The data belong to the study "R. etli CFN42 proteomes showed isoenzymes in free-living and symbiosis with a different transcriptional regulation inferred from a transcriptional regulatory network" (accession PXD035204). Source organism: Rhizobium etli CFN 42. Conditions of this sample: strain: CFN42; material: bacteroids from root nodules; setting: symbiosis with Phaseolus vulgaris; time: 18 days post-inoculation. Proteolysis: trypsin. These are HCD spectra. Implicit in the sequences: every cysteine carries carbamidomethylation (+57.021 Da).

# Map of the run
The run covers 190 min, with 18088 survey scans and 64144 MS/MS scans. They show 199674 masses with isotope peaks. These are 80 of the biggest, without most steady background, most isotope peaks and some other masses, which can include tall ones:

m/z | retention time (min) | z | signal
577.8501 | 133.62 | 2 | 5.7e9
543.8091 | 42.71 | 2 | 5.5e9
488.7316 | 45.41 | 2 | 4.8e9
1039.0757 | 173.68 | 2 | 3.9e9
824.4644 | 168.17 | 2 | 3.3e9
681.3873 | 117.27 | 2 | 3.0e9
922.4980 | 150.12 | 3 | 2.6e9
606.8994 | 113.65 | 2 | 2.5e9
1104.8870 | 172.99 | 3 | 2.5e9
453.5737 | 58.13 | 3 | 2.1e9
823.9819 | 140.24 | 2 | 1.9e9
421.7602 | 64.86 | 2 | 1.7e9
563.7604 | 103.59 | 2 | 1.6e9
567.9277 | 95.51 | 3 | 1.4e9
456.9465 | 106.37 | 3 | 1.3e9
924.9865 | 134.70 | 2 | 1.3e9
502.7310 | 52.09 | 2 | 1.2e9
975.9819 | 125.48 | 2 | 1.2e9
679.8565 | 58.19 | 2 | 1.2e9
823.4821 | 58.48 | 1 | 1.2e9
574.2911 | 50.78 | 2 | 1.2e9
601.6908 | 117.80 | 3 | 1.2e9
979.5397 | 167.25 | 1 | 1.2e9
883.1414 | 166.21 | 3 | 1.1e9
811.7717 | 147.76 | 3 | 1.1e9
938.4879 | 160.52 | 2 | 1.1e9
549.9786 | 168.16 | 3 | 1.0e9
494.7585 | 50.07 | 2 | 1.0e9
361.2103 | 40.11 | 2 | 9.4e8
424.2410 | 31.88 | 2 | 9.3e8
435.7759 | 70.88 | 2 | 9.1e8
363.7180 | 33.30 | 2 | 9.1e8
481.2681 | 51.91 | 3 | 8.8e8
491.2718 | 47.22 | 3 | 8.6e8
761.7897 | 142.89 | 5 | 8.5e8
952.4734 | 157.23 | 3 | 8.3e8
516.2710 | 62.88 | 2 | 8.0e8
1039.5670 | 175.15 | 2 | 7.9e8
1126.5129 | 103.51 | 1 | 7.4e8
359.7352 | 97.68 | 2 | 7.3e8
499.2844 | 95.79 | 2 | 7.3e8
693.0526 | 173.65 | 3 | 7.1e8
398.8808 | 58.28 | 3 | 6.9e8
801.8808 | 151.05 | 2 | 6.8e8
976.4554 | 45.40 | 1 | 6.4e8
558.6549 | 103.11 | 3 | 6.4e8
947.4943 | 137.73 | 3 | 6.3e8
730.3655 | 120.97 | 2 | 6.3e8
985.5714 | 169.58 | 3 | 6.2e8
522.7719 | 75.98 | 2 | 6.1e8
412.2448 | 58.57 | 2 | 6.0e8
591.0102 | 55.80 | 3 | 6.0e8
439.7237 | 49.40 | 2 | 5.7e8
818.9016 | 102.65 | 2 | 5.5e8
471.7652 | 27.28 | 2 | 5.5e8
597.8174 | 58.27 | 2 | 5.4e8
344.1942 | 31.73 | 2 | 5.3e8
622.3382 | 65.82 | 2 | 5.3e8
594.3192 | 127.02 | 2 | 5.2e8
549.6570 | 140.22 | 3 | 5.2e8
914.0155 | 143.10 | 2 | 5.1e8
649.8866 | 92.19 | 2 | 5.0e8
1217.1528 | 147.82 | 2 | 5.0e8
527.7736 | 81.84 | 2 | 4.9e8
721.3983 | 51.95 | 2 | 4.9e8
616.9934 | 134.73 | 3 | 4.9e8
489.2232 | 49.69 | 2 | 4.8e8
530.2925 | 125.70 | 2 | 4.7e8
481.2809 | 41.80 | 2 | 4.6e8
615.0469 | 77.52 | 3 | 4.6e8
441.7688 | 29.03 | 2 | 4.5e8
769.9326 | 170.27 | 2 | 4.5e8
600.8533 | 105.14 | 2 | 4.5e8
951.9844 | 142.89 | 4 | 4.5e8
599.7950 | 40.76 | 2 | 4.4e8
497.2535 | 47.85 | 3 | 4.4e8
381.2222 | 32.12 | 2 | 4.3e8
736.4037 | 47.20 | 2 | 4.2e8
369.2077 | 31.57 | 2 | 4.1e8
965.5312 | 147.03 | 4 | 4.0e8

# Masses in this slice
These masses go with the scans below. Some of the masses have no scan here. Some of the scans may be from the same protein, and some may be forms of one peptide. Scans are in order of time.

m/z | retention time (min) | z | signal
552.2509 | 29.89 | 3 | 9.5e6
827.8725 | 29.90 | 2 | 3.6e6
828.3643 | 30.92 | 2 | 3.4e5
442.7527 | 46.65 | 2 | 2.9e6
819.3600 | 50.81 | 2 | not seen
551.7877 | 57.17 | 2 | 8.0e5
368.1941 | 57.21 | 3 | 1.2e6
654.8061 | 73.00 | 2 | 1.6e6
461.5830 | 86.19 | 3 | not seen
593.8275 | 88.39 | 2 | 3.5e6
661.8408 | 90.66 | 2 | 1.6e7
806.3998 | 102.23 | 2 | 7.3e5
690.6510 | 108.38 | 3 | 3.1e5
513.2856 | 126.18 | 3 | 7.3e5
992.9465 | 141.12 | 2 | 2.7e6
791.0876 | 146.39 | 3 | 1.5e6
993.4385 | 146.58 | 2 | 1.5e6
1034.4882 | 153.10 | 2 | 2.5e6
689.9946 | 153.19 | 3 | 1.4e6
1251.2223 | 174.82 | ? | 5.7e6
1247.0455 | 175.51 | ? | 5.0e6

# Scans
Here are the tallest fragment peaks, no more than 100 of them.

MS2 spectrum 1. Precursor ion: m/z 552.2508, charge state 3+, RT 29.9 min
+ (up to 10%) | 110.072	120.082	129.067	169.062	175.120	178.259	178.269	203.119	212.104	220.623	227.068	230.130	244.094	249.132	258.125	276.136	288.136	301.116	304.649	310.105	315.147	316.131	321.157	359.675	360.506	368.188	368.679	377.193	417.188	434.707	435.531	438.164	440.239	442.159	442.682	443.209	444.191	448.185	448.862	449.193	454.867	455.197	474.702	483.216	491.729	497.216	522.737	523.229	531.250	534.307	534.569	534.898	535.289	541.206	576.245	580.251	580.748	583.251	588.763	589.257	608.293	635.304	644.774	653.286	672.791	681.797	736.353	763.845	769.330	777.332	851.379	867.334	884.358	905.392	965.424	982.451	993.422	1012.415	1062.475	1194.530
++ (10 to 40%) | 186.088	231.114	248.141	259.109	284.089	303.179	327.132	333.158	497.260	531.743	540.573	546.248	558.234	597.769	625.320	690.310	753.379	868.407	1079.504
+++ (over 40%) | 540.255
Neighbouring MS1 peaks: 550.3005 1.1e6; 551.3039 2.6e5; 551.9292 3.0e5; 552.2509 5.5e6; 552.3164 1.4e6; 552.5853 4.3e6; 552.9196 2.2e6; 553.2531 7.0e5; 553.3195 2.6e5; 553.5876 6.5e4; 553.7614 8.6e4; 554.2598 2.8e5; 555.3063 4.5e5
Rank 1: QFGQDPNDQQGHQR
Probability correct: 99%
Runners-up: none
From: Probable periplasmic serine endoprotease DegP-like (degPch2, Q2KAN8)
Assignments:
540.26  y9²⁺
558.23  b5-H2O
497.26  y4
597.77  y10²⁺
546.25  parent-H2O³⁺
625.32  y5
531.74  y9-NH3²⁺
868.41  y7
248.14  a2
753.38  y6
259.11  b2-NH3
303.18  y2
690.31  y12²⁺
333.16  b3
186.09  int. GQ
1079.50  y9
327.13  int. DPN
175.12  y1
368.68  y6-NH3²⁺
681.80  y12-NH3²⁺
653.29  y11-NH3²⁺
982.45  y8
440.24  y3
491.73  y8²⁺
884.36  b8-H2O
589.26  y10-NH3²⁺
120.08  immonium F
212.10  int. PN
736.35  y6-NH3
301.12  int. GQD
531.25  y9-H2O²⁺
443.21  b4-H2O
258.13  b2-H2O
434.71  y7²⁺
276.14  b2
608.29  y5-NH3
442.16  int. DPND
769.33  b7-H2O
244.09  int. QD
1194.53  y10
588.76  y10-H2O²⁺
763.85  y13²⁺
483.22  y8-NH3²⁺
1012.42  b9-H2O
377.19  y6²⁺
316.13  b3-NH3
444.19  b4-NH3
851.38  y7-NH3
110.07  immonium H
249.13  y4²⁺
220.62  y3²⁺
965.42  y8-NH3
304.65  y5-NH3²⁺
315.15  b3-H2O
576.25  b5
583.25  int. PNDQQ
448.19  int. FGQD
1062.48  y9-NH3

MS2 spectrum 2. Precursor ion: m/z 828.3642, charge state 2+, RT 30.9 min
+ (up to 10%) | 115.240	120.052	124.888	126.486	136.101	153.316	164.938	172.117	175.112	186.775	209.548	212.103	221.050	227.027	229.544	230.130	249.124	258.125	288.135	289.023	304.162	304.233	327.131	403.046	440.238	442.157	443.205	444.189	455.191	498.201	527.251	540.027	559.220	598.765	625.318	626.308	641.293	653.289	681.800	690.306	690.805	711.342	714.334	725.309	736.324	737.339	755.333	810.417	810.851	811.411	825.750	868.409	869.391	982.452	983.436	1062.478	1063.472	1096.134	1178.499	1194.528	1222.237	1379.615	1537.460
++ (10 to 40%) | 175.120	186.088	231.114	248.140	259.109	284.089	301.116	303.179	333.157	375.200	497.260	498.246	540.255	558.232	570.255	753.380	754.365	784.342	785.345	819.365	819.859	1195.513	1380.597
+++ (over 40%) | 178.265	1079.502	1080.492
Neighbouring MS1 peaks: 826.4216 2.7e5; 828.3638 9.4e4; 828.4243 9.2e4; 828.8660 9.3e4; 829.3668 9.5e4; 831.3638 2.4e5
Relative to scan 1, this peptide measures about 0.98 Da heavier. The peaks in common include scan 1's b3, y1, y2, y3, y4 and y5. Moved by the same mass: that scan's y6 to 754.37, y7 to 869.39, y8 to 983.44, y9 to 1080.49, y10 to 1195.51.
Rank 1: QFGQDPNDQ[Deamidated]QGHQR
Probability correct: 55%
Runners-up: QFGQDPNDQQ[Deamidated]GHQR, 35%; QFGQDPN[Deamidated]DQQGHQR, 5%
From: Probable periplasmic serine endoprotease DegP-like (degPch2, Q2KAN8)
Assignments for the first candidate:
1080.49  y9
175.12  y1
819.86  parent-NH3²⁺
333.16  b3
819.37  parent-H2O²⁺
558.23  b5-H2O
754.37  y6
1195.51  y10
259.11  b2-NH3
1380.60  y12
248.14  a2
301.12  int. GQD
186.09  int. GQ
497.26  y4
303.18  y2
983.44  y8
1063.47  y9-NH3
869.39  y7
559.22  b5-NH3
1062.48  y9-H2O
327.13  int. DPN
690.81  y12²⁺
625.32  y5
737.34  y6-NH3
443.21  b4-H2O
1178.50  y10-NH3
258.13  b2-H2O
442.16  int. DPND
681.80  y12-H2O²⁺
755.33  y13-H2O²⁺
444.19  b4-NH3
455.19  int. QDPN
440.24  y3
653.29  y11-H2O²⁺
212.10  int. PN

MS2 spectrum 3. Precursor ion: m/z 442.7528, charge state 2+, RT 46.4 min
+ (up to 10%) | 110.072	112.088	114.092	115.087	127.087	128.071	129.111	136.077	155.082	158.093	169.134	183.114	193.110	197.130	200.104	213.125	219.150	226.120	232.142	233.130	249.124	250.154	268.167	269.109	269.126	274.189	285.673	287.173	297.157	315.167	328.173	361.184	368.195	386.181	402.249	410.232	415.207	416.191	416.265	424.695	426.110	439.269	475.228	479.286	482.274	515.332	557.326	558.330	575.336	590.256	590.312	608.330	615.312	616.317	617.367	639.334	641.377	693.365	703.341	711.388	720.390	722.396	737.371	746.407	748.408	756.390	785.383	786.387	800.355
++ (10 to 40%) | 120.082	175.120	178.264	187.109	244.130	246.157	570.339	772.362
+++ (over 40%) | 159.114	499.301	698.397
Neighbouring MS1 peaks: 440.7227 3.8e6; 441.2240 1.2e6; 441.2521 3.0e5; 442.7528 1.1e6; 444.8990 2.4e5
Rank 1: SVGAAPGIGR
Probability correct: 99%
Runners-up: none
From: Plasmid partitioning protein RepBe (repBe, Q2JZZ1)
Assignments:
698.40  y8
159.11  a2
499.30  y5
187.11  b2
175.12  y1
570.34  y6
244.13  b3
250.15  y5²⁺
641.38  y7
155.08  int. PG
158.09  y1-NH3
297.16  b4-H2O
482.27  y5-NH3
315.17  b4
402.25  y4
112.09  immonium R-NH3
200.10  int. GAA
287.17  a4
127.09  int. PG-CO
285.67  y6²⁺
226.12  b3-H2O
232.14  y2
268.17  int. PGI
368.20  b5-H2O

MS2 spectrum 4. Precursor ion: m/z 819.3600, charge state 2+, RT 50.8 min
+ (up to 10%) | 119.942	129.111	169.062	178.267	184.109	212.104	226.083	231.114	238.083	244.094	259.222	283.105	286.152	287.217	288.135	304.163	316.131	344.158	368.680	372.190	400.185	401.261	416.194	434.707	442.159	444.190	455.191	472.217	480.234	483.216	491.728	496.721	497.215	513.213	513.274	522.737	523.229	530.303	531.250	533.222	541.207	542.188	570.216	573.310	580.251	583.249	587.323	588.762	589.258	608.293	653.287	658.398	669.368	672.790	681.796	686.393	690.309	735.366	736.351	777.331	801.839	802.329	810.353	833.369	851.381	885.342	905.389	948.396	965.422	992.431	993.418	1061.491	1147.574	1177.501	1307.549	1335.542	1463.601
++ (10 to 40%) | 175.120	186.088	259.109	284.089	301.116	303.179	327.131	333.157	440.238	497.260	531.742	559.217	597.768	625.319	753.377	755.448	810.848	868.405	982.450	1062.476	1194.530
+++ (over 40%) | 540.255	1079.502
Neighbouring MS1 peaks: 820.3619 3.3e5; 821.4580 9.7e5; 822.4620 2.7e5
Against scan 1, this peptide measures about 17.03 Da lighter. Shared peaks include scan 1's y7²⁺, y8, y8²⁺, y9, y9²⁺, y10, y10²⁺ and y12²⁺. Shifted by that mass: scan 1's b2 to 259.11, b3 to 316.13, b5 to 559.22.
Rank 1: [Gln->pyro-Glu]-QFGQDPNDQQGHQR
Probability correct: 99%
Runners-up: none
From: Probable periplasmic serine endoprotease DegP-like (degPch2, Q2KAN8)
Assignments:
1079.50  y9
540.26  y9²⁺
497.26  y4
753.38  y6
868.41  y7
531.74  y9-NH3²⁺
303.18  y2
1194.53  y10
333.16  int. FGQ
625.32  y5
559.22  b5
810.85  parent-NH3²⁺
301.12  int. GQD
175.12  y1
982.45  y8
1062.48  y9-NH3
186.09  int. GQ
327.13  int. DPN
597.77  y10²⁺
440.24  y3
259.11  b2
444.19  b4
736.35  y6-NH3
244.09  int. QD
810.35  parent-H2O²⁺
212.10  int. PN
455.19  int. QDPN
531.25  y9-H2O²⁺
541.21  b5-H2O
442.16  int. DPND
491.73  y8²⁺
690.31  y12²⁺
965.42  y8-NH3
583.25  int. PNDQQ
1335.54  b12
1177.50  y10-NH3
589.26  y10-NH3²⁺
608.29  y5-NH3
231.11  a2
1061.49  y9-H2O
288.14  a3
416.19  a4
542.19  b5-NH3
851.38  y7-NH3
885.34  b8
1463.60  b13
681.80  y12-NH3²⁺
286.15  y2-NH3
653.29  y11-NH3²⁺
1307.55  a12
316.13  b3
588.76  y10-H2O²⁺
184.11  int. PN-CO
483.22  y8-NH3²⁺
480.23  y4-NH3
434.71  y7²⁺

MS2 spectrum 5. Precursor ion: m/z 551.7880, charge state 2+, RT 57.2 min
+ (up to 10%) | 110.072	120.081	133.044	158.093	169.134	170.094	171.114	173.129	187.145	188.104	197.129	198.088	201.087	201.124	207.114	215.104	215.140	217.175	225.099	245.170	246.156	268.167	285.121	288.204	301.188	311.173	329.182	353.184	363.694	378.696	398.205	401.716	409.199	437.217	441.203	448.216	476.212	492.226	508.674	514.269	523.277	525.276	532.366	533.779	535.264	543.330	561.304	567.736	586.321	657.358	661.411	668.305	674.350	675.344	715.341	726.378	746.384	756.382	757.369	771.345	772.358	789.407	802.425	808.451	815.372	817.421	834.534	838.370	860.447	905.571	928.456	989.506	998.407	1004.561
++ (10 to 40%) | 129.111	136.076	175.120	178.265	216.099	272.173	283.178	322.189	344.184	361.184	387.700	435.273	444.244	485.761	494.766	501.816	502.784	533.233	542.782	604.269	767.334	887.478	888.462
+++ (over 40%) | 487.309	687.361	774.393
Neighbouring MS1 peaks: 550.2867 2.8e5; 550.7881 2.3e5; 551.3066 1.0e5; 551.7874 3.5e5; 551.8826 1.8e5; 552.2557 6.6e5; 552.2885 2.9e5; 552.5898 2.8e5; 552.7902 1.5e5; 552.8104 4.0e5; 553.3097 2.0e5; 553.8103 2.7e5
Rank 1: GGTLSHDFIR
Probability correct: 99%
Runners-up: none
From: Plasmid partitioning protein RepAa2 (repAa2, Q2K2C5)
Assignments:
774.39  y6
687.36  y5
175.12  y1
216.10  b3
542.78  parent-H2O²⁺
387.70  y6²⁺
435.27  y3
887.48  y7
344.18  y5²⁺
444.24  y7²⁺
485.76  y8-H2O²⁺
494.77  y8²⁺
187.15  int. TL-CO
110.07  immonium H
288.20  y2
329.18  b4
311.17  b4-H2O
523.28  y9²⁺
198.09  b3-H2O
756.38  y6-H2O
301.19  a4
120.08  immonium F
928.46  b9
215.14  int. TL
668.31  b7
197.13  int. TL-H2O
188.10  a3
225.10  int. SH
398.21  b5-H2O
158.09  y1-NH3
815.37  b8
757.37  y6-NH3
173.13  int. LS-CO
378.70  y6-H2O²⁺
201.12  int. LS
535.26  b6-H2O
514.27  y9-H2O²⁺

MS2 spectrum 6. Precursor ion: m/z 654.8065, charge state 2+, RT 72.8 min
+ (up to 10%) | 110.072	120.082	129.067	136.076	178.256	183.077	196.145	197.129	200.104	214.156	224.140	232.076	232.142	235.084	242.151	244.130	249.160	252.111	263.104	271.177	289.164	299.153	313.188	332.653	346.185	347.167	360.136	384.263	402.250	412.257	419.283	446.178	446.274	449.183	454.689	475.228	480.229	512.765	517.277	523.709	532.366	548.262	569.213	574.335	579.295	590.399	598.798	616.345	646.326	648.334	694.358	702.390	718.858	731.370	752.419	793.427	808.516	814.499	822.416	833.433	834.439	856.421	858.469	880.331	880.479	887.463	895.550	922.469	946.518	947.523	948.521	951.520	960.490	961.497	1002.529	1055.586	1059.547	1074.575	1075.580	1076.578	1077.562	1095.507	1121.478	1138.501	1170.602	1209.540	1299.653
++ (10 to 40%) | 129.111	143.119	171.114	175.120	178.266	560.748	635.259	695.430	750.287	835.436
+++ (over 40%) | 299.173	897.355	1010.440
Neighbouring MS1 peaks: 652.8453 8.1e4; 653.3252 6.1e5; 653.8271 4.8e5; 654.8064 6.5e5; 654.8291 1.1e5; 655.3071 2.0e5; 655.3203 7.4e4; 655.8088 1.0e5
Rank 1: VAQIFDCEGNR
Probability correct: 99%
Runners-up: none
From: Enzyme related to lactoylglutathione lyase (RHE_CH02364, Q2K7P2)
Assignments:
897.36  y7
1010.44  y8
299.17  b3
750.29  y6
635.26  y5
560.75  y9-H2O²⁺
171.11  b2
175.12  y1
143.12  a2
214.16  int. QI-CO
200.10  int. AQ
1121.48  y9-NH3
346.19  y3
1138.50  y9
120.08  immonium F
475.23  y4
242.15  int. QI
412.26  b4
1209.54  y10
384.26  a4
313.19  int. AQI
449.18  y7²⁺
263.10  int. FD
271.18  a3
880.33  y7-NH3
289.16  y2
Another precursor seems to contribute: ACQLMQQSLAR/2 at m/z 653.33, with b2 232.08, b3 360.14, y4 446.27, y5 574.34, y6 702.39, y7 833.43, y8 946.52, y9 1074.58

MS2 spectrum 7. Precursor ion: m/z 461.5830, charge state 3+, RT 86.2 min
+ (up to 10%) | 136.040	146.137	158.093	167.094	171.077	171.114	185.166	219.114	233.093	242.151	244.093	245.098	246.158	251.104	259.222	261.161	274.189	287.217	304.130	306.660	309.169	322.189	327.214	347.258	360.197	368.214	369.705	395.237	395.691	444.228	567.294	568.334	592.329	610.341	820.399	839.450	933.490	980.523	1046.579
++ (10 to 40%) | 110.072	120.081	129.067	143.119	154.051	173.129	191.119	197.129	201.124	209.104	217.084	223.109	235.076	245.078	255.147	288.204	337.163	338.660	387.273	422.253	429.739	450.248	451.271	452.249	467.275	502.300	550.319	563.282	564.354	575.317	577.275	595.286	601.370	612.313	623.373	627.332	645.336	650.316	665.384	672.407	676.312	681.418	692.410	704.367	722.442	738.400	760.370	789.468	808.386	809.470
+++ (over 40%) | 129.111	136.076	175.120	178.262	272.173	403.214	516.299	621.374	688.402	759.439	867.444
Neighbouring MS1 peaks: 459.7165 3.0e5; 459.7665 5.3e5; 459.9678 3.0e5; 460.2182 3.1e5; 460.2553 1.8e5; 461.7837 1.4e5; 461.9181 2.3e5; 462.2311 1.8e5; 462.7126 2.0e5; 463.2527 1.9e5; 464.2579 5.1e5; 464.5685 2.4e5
Rank 1: unidentified
Some peaks fit a peptide that may have been co-isolated: AEGHSLPAGLYIR/3 at m/z 461.92, with y1 175.12, y2 288.20, y4 564.35, b6 595.29, y5 621.37, y6 692.41, b9 820.40

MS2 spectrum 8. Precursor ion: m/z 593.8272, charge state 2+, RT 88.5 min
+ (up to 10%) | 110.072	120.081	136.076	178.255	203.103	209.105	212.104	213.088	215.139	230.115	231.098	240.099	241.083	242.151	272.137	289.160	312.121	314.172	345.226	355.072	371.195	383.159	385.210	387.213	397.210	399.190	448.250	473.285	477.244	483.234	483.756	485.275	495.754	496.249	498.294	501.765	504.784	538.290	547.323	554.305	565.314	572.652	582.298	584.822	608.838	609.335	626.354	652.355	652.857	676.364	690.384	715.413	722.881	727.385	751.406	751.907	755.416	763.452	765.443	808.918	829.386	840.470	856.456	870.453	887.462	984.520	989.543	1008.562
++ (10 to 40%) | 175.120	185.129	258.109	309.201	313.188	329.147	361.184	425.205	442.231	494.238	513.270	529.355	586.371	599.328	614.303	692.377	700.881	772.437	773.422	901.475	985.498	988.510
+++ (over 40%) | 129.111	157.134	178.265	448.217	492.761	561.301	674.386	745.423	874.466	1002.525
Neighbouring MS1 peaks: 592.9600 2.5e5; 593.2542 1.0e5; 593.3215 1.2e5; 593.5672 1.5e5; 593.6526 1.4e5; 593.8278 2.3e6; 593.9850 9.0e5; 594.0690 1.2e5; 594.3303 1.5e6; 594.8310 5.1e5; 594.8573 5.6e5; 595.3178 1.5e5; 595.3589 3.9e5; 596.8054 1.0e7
Rank 1: ALQEALLSGER
Probability correct: 99%
Runners-up: none
From: Plasmid partitioning protein RepBe (repBe, Q2JZZ1)
Assignments:
874.47  y8
1002.53  y9
745.42  y7
561.30  y5
157.13  a2
448.22  y4
492.76  y9-H2O²⁺
674.39  y6
185.13  b2
175.12  y1
985.50  y9-NH3
361.18  y3
258.11  int. QE
313.19  b3
425.21  b4-NH3
442.23  b4
513.27  b5
329.15  int. QEA
242.15  int. LQ
501.77  y9²⁺
626.35  b6
984.52  y9-H2O
856.46  y8-H2O
584.82  parent-H2O²⁺
240.10  int. QE-H2O
230.12  int. QE-CO
314.17  int. EAL
485.28  a5
371.20  int. LQE
Another precursor seems to contribute: HADVAVVVTNPEVSSVR/3 at m/z 593.65, with b2 209.11, y4 448.25, b5 494.24, y5 547.32, y6 676.36, b7 692.38, y7 773.42, y8 887.46, y9 988.51

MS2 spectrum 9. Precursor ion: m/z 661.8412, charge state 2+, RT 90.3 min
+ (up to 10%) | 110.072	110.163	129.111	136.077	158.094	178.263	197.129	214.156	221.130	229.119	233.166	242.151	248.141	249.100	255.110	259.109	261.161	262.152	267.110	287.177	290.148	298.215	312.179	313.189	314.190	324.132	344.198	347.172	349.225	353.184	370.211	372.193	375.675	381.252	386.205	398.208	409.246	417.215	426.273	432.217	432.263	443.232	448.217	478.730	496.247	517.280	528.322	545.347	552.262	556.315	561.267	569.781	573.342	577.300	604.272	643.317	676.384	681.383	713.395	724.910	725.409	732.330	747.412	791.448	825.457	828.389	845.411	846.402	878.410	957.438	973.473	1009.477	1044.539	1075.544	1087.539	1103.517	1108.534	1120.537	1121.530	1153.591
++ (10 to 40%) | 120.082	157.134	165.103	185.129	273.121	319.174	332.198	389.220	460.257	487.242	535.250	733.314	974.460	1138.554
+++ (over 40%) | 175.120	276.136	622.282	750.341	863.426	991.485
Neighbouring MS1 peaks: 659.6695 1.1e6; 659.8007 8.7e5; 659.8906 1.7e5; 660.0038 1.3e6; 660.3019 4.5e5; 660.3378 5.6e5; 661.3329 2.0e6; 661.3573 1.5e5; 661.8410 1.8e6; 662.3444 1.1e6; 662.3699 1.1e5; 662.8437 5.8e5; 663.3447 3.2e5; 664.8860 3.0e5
Rank 1: ALFQIQSSEGSR
Probability correct: 99%
Runners-up: none
From: Probable periplasmic serine endoprotease DegP-like (degPch2, Q2KAN8)
Assignments:
863.43  y8
750.34  y7
276.14  int. FQ
622.28  y6
991.49  y9
175.12  y1
120.08  immonium F
1138.55  y10
157.13  a2
185.13  b2
460.26  b4
535.25  y5
974.46  y9-NH3
332.20  b3
733.31  y7-NH3
319.17  y3
487.24  y9-H2O²⁺
389.22  int. LFQ
732.33  y7-H2O
573.34  b5
561.27  y10-NH3²⁺
569.78  y10²⁺
448.22  y4
242.15  int. QI
545.35  a5
214.16  int. QI-CO
158.09  y1-NH3
845.41  y8-H2O
973.47  y9-H2O
432.26  a4
846.40  y8-NH3
1121.53  y10-NH3
261.16  int. LF
556.32  b5-NH3
496.25  y9²⁺
375.68  y7²⁺
262.15  y2
443.23  b4-NH3
1120.54  y10-H2O
233.17  int. LF-CO
604.27  y6-H2O
248.14  int. FQ-CO
370.21  int. QIQ
432.22  y8²⁺
517.28  int. FQIQ
314.19  b3-H2O

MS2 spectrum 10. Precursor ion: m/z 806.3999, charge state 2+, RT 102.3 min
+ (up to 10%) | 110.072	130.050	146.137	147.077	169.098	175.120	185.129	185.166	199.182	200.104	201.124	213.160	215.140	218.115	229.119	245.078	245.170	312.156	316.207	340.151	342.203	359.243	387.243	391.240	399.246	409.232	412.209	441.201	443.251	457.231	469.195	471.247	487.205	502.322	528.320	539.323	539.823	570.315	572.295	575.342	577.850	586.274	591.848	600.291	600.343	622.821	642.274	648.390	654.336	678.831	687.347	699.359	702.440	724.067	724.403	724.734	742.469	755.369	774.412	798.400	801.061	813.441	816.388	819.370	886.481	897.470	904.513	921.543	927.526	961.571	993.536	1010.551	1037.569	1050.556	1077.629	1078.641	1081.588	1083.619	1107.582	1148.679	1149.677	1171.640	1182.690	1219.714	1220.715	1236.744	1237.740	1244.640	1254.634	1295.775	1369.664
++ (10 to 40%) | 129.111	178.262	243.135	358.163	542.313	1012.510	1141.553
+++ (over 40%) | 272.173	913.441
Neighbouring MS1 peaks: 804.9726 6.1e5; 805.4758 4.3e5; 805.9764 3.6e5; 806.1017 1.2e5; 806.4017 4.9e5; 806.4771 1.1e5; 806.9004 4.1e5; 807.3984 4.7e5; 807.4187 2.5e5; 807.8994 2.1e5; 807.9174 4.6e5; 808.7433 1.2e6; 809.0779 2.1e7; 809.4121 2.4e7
Rank 1: LEDIEVPESAAADPR
Probability correct: 99%
Runners-up: none
From: Hypothetical conserved protein (RHE_PE00396, Q2K137)
Assignments:
272.17  y2
913.44  y9
358.16  b3
1141.55  y11
1012.51  y10
243.14  b2
175.12  y1
487.21  int. EDIE
600.29  b5
201.12  int. DI-CO
443.25  a4
457.23  int. DIEV
471.25  b4
215.14  a2
229.12  int. DI
342.20  int. IEV
699.36  b6
1369.66  y13
340.15  b3-H2O
572.30  a5
245.08  int. ED
687.35  y7
1254.63  y12
816.39  y8

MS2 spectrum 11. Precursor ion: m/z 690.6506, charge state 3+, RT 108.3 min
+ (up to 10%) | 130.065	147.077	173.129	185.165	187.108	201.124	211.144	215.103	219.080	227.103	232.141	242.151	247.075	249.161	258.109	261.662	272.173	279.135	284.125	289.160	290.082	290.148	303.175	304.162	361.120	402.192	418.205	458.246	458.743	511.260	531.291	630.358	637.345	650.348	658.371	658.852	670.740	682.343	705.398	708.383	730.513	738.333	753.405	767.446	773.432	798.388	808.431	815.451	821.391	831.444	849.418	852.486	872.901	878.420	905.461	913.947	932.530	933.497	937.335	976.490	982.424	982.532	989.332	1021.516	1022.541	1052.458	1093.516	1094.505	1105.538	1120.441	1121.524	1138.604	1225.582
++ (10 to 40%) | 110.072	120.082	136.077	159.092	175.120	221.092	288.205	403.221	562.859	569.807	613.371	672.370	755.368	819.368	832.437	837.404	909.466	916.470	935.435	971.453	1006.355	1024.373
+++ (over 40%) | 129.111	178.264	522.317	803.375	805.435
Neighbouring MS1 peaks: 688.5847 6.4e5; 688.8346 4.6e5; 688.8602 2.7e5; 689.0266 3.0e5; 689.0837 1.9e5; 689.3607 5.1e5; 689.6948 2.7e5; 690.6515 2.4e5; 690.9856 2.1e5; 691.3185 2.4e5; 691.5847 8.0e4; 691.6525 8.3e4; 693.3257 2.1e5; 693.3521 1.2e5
Rank 1: YGEGDWNDSLQPADPHLR
Probability correct: 99%
Runners-up: none
From: Hypothetical conserved protein (RHE_PE00396, Q2K137)
Assignments:
805.44  y7
522.32  y4
175.12  y1
136.08  immonium Y
159.09  immonium W
403.22  y7²⁺
1006.36  b9-H2O
288.21  y2
916.47  y8-NH3
110.07  immonium H
1024.37  b9
221.09  b2
937.34  b8
933.50  y8
637.35  y5
284.13  int. PAD
458.74  y8-NH3²⁺
261.66  y4²⁺
708.38  y6
458.25  y8-H2O²⁺

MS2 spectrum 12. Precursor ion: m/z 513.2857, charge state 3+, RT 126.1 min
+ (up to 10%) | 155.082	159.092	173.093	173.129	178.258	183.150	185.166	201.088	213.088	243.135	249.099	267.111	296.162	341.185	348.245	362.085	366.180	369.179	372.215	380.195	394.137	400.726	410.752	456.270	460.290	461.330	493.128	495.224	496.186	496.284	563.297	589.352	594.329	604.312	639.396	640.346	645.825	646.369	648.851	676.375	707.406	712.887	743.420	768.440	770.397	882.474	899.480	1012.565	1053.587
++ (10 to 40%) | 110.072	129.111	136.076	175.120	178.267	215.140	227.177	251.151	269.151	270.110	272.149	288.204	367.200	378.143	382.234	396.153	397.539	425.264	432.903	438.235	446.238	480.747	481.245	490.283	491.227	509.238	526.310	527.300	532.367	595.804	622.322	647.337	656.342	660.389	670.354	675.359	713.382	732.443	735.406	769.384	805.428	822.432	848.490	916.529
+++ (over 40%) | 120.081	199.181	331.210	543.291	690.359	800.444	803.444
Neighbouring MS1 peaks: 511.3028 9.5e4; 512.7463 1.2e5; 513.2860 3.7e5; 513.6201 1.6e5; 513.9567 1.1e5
Rank 1: LIEEHLLFPDGVR
Probability correct: 99%
Runners-up: none
From: Hypothetical conserved protein (RHE_PE00396, Q2K137)
Assignments:
543.29  y5
199.18  a2
120.08  immonium F
803.44  y7
331.21  y3
690.36  y6
622.32  b5
175.12  y1
916.53  y8
735.41  b6
396.15  int. EEH
110.07  immonium H
509.24  int. IEEH
272.15  y5²⁺
848.49  b7
446.24  y4
227.18  b2
656.34  y11²⁺
378.14  int. EEH-H2O
527.30  y9²⁺
713.38  y12²⁺ iso1
647.34  y11-H2O²⁺
270.11  int. PDG
251.15  int. HL
712.89  y12²⁺
594.33  a5
267.11  int. EH
249.10  int. EH-H2O
213.09  int. PD
1053.59  y9
369.18  int. PDGV
Another precursor seems to contribute: LEHFIMELTHLR/3 at m/z 513.61, with b2 243.14, y2 288.20, b3 380.20, y3 425.26, y4 526.31, y5 639.40, b5 640.35, y6 768.44, y7 899.48, y8 1012.57

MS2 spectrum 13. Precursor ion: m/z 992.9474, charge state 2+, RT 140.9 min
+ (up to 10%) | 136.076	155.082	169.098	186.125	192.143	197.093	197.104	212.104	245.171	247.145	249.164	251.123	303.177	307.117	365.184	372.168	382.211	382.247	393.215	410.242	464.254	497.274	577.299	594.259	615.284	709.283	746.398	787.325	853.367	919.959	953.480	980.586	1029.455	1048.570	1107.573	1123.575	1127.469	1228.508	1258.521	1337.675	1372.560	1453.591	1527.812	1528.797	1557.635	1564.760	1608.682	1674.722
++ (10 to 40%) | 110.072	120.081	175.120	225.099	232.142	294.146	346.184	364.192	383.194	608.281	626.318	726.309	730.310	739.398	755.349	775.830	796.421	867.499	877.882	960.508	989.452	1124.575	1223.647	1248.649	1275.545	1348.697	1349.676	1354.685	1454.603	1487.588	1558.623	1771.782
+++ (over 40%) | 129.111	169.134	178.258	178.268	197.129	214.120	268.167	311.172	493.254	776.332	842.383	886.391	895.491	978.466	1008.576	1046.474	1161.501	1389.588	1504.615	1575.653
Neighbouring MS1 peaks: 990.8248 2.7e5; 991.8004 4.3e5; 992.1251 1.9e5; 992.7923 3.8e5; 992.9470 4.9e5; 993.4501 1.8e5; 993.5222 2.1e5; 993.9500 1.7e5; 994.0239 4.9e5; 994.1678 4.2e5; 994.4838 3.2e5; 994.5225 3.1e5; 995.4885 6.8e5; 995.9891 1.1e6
Rank 1: VNPVADNNDGFSFDFNGR
Probability correct: 99%
Runners-up: none
From: Probable periplasmic serine endoprotease DegP-like (degPch2, Q2KAN8)
Assignments:
1046.47  y9
1575.65  y14
169.13  int. PV-CO
842.38  y7
493.25  y4
214.12  b2
1504.62  y13
1389.59  y12
886.39  y16²⁺
197.13  int. PV
268.17  int. PVA
311.17  b3
1161.50  y10
383.19  int. PVAD
175.12  y1
1275.55  y11
608.28  y5
346.18  y3
989.45  y8
232.14  y2
755.35  y6
1558.62  y14-NH3
1771.78  y16
294.15  b3-NH3
120.08  immonium F
1487.59  y13-NH3
877.88  y16-NH3²⁺
212.10  int. NP
382.25  a4
1258.52  y11-NH3
464.25  b5-NH3
393.22  b4-NH3
1372.56  y12-NH3
410.24  b4
1674.72  y15
197.09  b2-NH3
382.21  int. NPVA
186.13  a2
1029.46  y9-NH3
1557.64  y14-H2O

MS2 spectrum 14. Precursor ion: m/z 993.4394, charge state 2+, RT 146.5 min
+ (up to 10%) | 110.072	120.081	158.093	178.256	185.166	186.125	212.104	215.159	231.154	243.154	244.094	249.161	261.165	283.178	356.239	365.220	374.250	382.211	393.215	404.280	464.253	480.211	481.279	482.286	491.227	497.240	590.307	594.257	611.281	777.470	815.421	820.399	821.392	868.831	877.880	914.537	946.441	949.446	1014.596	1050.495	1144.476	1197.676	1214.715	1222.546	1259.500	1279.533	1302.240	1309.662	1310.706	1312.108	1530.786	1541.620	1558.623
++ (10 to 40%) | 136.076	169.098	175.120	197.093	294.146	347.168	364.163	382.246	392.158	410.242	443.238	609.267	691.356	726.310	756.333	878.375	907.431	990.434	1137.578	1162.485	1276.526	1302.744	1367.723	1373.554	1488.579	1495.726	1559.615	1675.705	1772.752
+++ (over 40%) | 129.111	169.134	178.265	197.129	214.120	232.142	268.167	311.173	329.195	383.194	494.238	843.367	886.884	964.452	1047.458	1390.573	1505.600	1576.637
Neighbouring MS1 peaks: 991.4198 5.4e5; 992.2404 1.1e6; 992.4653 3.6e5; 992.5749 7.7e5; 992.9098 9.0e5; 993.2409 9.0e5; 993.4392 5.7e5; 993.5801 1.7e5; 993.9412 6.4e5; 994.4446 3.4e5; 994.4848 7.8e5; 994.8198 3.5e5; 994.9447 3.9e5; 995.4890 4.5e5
Compared with scan 13, the neutral mass is about 0.98 Da heavier. The peaks in common include scan 13's b2, b3, b4, y1 and y2. Moved by the same mass: that scan's y3 to 347.17, y4 to 494.24, y5 to 609.27, y6 to 756.33, y7 to 843.37.
Rank 1: VNPVADNNDGFSFDFN[Deamidated]GR
Probability correct: 99%
Runners-up: none
From: Probable periplasmic serine endoprotease DegP-like (degPch2, Q2KAN8)
Assignments:
232.14  y2
1047.46  y9
169.13  int. PV-CO
1576.64  y14
214.12  b2
843.37  y7
197.13  int. PV
494.24  y4
1505.60  y13
1390.57  y12
268.17  int. PVA
886.88  y16²⁺
383.19  int. PVAD
311.17  b3
1162.49  y10
1276.53  y11
175.12  y1
609.27  y5
756.33  y6
1559.62  y14-NH3
990.43  y8
347.17  y3
294.15  b3-NH3
382.25  a4
197.09  b2-NH3
410.24  b4
1373.55  y12-NH3
1488.58  y13-NH3
878.38  y16-NH3²⁺
1675.71  y15
1772.75  y16
393.22  b4-NH3
497.24  int. PVADN
212.10  int. NP
382.21  int. NPVA
877.88  y16-H2O²⁺
464.25  b5-NH3
611.28  int. PVADNN
1558.62  y14-H2O
158.09  y1-NH3
120.08  immonium F
1144.48  y10-H2O
283.18  a3
186.13  a2
1259.50  y11-NH3
481.28  b5

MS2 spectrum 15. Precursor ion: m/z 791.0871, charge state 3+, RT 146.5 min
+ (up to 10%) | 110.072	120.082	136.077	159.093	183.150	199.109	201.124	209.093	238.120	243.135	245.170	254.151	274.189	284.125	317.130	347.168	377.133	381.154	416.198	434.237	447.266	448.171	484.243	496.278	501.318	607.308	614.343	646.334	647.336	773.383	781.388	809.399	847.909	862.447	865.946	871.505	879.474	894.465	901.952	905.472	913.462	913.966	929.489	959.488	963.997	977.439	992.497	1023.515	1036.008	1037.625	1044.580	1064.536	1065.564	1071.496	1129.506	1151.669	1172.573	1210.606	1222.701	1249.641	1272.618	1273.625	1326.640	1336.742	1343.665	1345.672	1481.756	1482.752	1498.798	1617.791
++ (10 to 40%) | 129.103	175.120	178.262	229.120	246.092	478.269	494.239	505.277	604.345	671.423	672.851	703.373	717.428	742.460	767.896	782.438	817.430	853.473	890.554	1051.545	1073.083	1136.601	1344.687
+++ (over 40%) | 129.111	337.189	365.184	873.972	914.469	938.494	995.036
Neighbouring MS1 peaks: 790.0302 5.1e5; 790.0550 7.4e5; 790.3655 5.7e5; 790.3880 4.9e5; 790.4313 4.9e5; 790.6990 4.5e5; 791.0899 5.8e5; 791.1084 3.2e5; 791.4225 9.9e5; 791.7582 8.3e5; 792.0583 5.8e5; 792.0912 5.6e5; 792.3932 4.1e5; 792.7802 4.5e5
Rank 1: EPGVLEIVERPSPDAPAPGWVR
Probability correct: 99%
Runners-up: none
From: Probable zinc-type alcohol dehydrogenase protein (RHE_CH00489, Q2KCX6)
Assignments:
995.04  y18²⁺
938.49  y17²⁺
337.19  int. APAP
873.97  y16²⁺
365.18  b4-H2O
853.47  y8
817.43  y15²⁺
175.12  y1
1073.08  y20²⁺
478.27  b5-H2O
767.90  y14²⁺
703.37  y13²⁺
229.12  int. VE
782.44  y7
1249.64  y12
209.09  b2-H2O
614.34  y5
929.49  y17-H2O²⁺
201.12  int. VE-CO
607.31  b6-H2O
159.09  immonium W
243.14  int. LE
254.15  int. PGV
496.28  b5
199.11  a2
1044.58  y19²⁺
284.13  b3
274.19  y2

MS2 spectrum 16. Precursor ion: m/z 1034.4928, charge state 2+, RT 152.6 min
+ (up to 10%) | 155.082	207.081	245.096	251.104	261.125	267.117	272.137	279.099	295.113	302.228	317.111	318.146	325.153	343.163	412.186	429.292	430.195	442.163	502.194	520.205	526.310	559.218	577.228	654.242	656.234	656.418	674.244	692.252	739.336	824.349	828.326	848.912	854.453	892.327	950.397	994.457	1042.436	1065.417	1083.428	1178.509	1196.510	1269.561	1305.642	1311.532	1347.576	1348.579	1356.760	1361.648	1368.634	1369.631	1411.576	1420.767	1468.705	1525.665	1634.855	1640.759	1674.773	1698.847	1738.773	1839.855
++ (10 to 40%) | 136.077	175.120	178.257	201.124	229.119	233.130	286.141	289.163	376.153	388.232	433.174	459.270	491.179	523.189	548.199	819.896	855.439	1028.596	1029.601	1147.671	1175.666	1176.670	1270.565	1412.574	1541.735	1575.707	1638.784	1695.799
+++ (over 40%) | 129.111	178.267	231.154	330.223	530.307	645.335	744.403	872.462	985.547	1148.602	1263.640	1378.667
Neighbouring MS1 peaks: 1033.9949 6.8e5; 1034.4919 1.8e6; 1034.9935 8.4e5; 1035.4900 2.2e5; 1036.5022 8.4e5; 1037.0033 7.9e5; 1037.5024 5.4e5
Rank 1: DIGSGPYDDYLQVDAAVNR
Probability correct: 99%
Runners-up: none
From: Probable periplasmic serine endoprotease DegP-like (degPch2, Q2KAN8)
Assignments:
872.46  y8
645.34  y6
985.55  y9
744.40  y7
530.31  y5
1263.64  y11
1378.67  y12
1148.60  y10
201.12  a2
459.27  y4
289.16  y2
388.23  y3
1638.78  y14
136.08  immonium Y
175.12  y1
376.15  int. PYD
491.18  int. PYDD
433.17  int. GPYD
819.90  y14²⁺
1695.80  y15
233.13  int. PY-CO
855.44  y8-NH3
1541.74  y13
229.12  b2
286.14  b3
279.10  int. YD
1178.51  b11-H2O
1196.51  b11
854.45  y8-H2O
272.14  y2-NH3
654.24  int. PYDDY
412.19  b5-H2O
1083.43  b10
1065.42  b10-H2O
430.20  b5
318.15  int. GPY
261.13  int. PY
343.16  int. QVD
1839.86  y17
155.08  int. GP
1361.65  y12-NH3
251.10  int. YD-CO

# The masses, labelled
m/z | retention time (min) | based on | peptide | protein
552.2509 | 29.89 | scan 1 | QFGQDPNDQQGHQR | degPch2
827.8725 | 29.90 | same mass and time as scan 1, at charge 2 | QFGQDPNDQQGHQR | degPch2
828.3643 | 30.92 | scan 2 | QFGQDPNDQ[Deamidated]QGHQR (site uncertain) | degPch2
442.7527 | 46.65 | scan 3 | SVGAAPGIGR | repBe
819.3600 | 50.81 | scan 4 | [Gln->pyro-Glu]-QFGQDPNDQQGHQR | degPch2
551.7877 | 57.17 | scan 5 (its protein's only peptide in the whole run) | GGTLSHDFIR | repAa2 (rests on one peptide)
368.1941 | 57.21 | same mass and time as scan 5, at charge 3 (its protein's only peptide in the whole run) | GGTLSHDFIR | repAa2 (rests on one peptide)
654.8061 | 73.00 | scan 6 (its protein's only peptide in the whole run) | VAQIFDCEGNR | Enzyme related to lactoylglutathione lyase (Q2K7P2) (rests on one peptide)
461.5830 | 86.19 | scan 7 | unlabelled | -
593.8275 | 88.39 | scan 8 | ALQEALLSGER | repBe
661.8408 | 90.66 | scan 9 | ALFQIQSSEGSR | degPch2
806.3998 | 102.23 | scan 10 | LEDIEVPESAAADPR | Hypothetical conserved protein (Q2K137)
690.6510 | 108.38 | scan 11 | YGEGDWNDSLQPADPHLR | Hypothetical conserved protein (Q2K137)
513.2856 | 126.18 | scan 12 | LIEEHLLFPDGVR | Hypothetical conserved protein (Q2K137)
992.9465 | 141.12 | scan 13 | VNPVADNNDGFSFDFNGR | degPch2
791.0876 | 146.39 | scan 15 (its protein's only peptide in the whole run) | EPGVLEIVERPSPDAPAPGWVR | Probable zinc-type alcohol dehydrogenase protein (Q2KCX6) (rests on one peptide)
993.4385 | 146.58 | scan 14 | VNPVADNNDGFSFDFN[Deamidated]GR | degPch2
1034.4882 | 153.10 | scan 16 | DIGSGPYDDYLQVDAAVNR | degPch2
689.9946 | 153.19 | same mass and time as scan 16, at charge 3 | DIGSGPYDDYLQVDAAVNR | degPch2
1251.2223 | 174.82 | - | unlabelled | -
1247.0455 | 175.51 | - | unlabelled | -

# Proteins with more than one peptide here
- Scans 1, 2, 4, 9, 13, 14 and 16: 4 peptides of Probable periplasmic serine endoprotease DegP-like (degPch2, Q2KAN8). These scans cover residues 74-91, 108-121, 245-263 and 508-519 of its 529 residues.
- Scans 3 and 8: 2 peptides of Plasmid partitioning protein RepBe (repBe, Q2JZZ1). These scans cover residues 51-61 and 210-219 of its 331 residues.
- Scans 10, 11 and 12: 3 peptides of Hypothetical conserved protein (RHE_PE00396, Q2K137). These scans cover residues 281-295, 785-802 and 911-923 of its 1101 residues.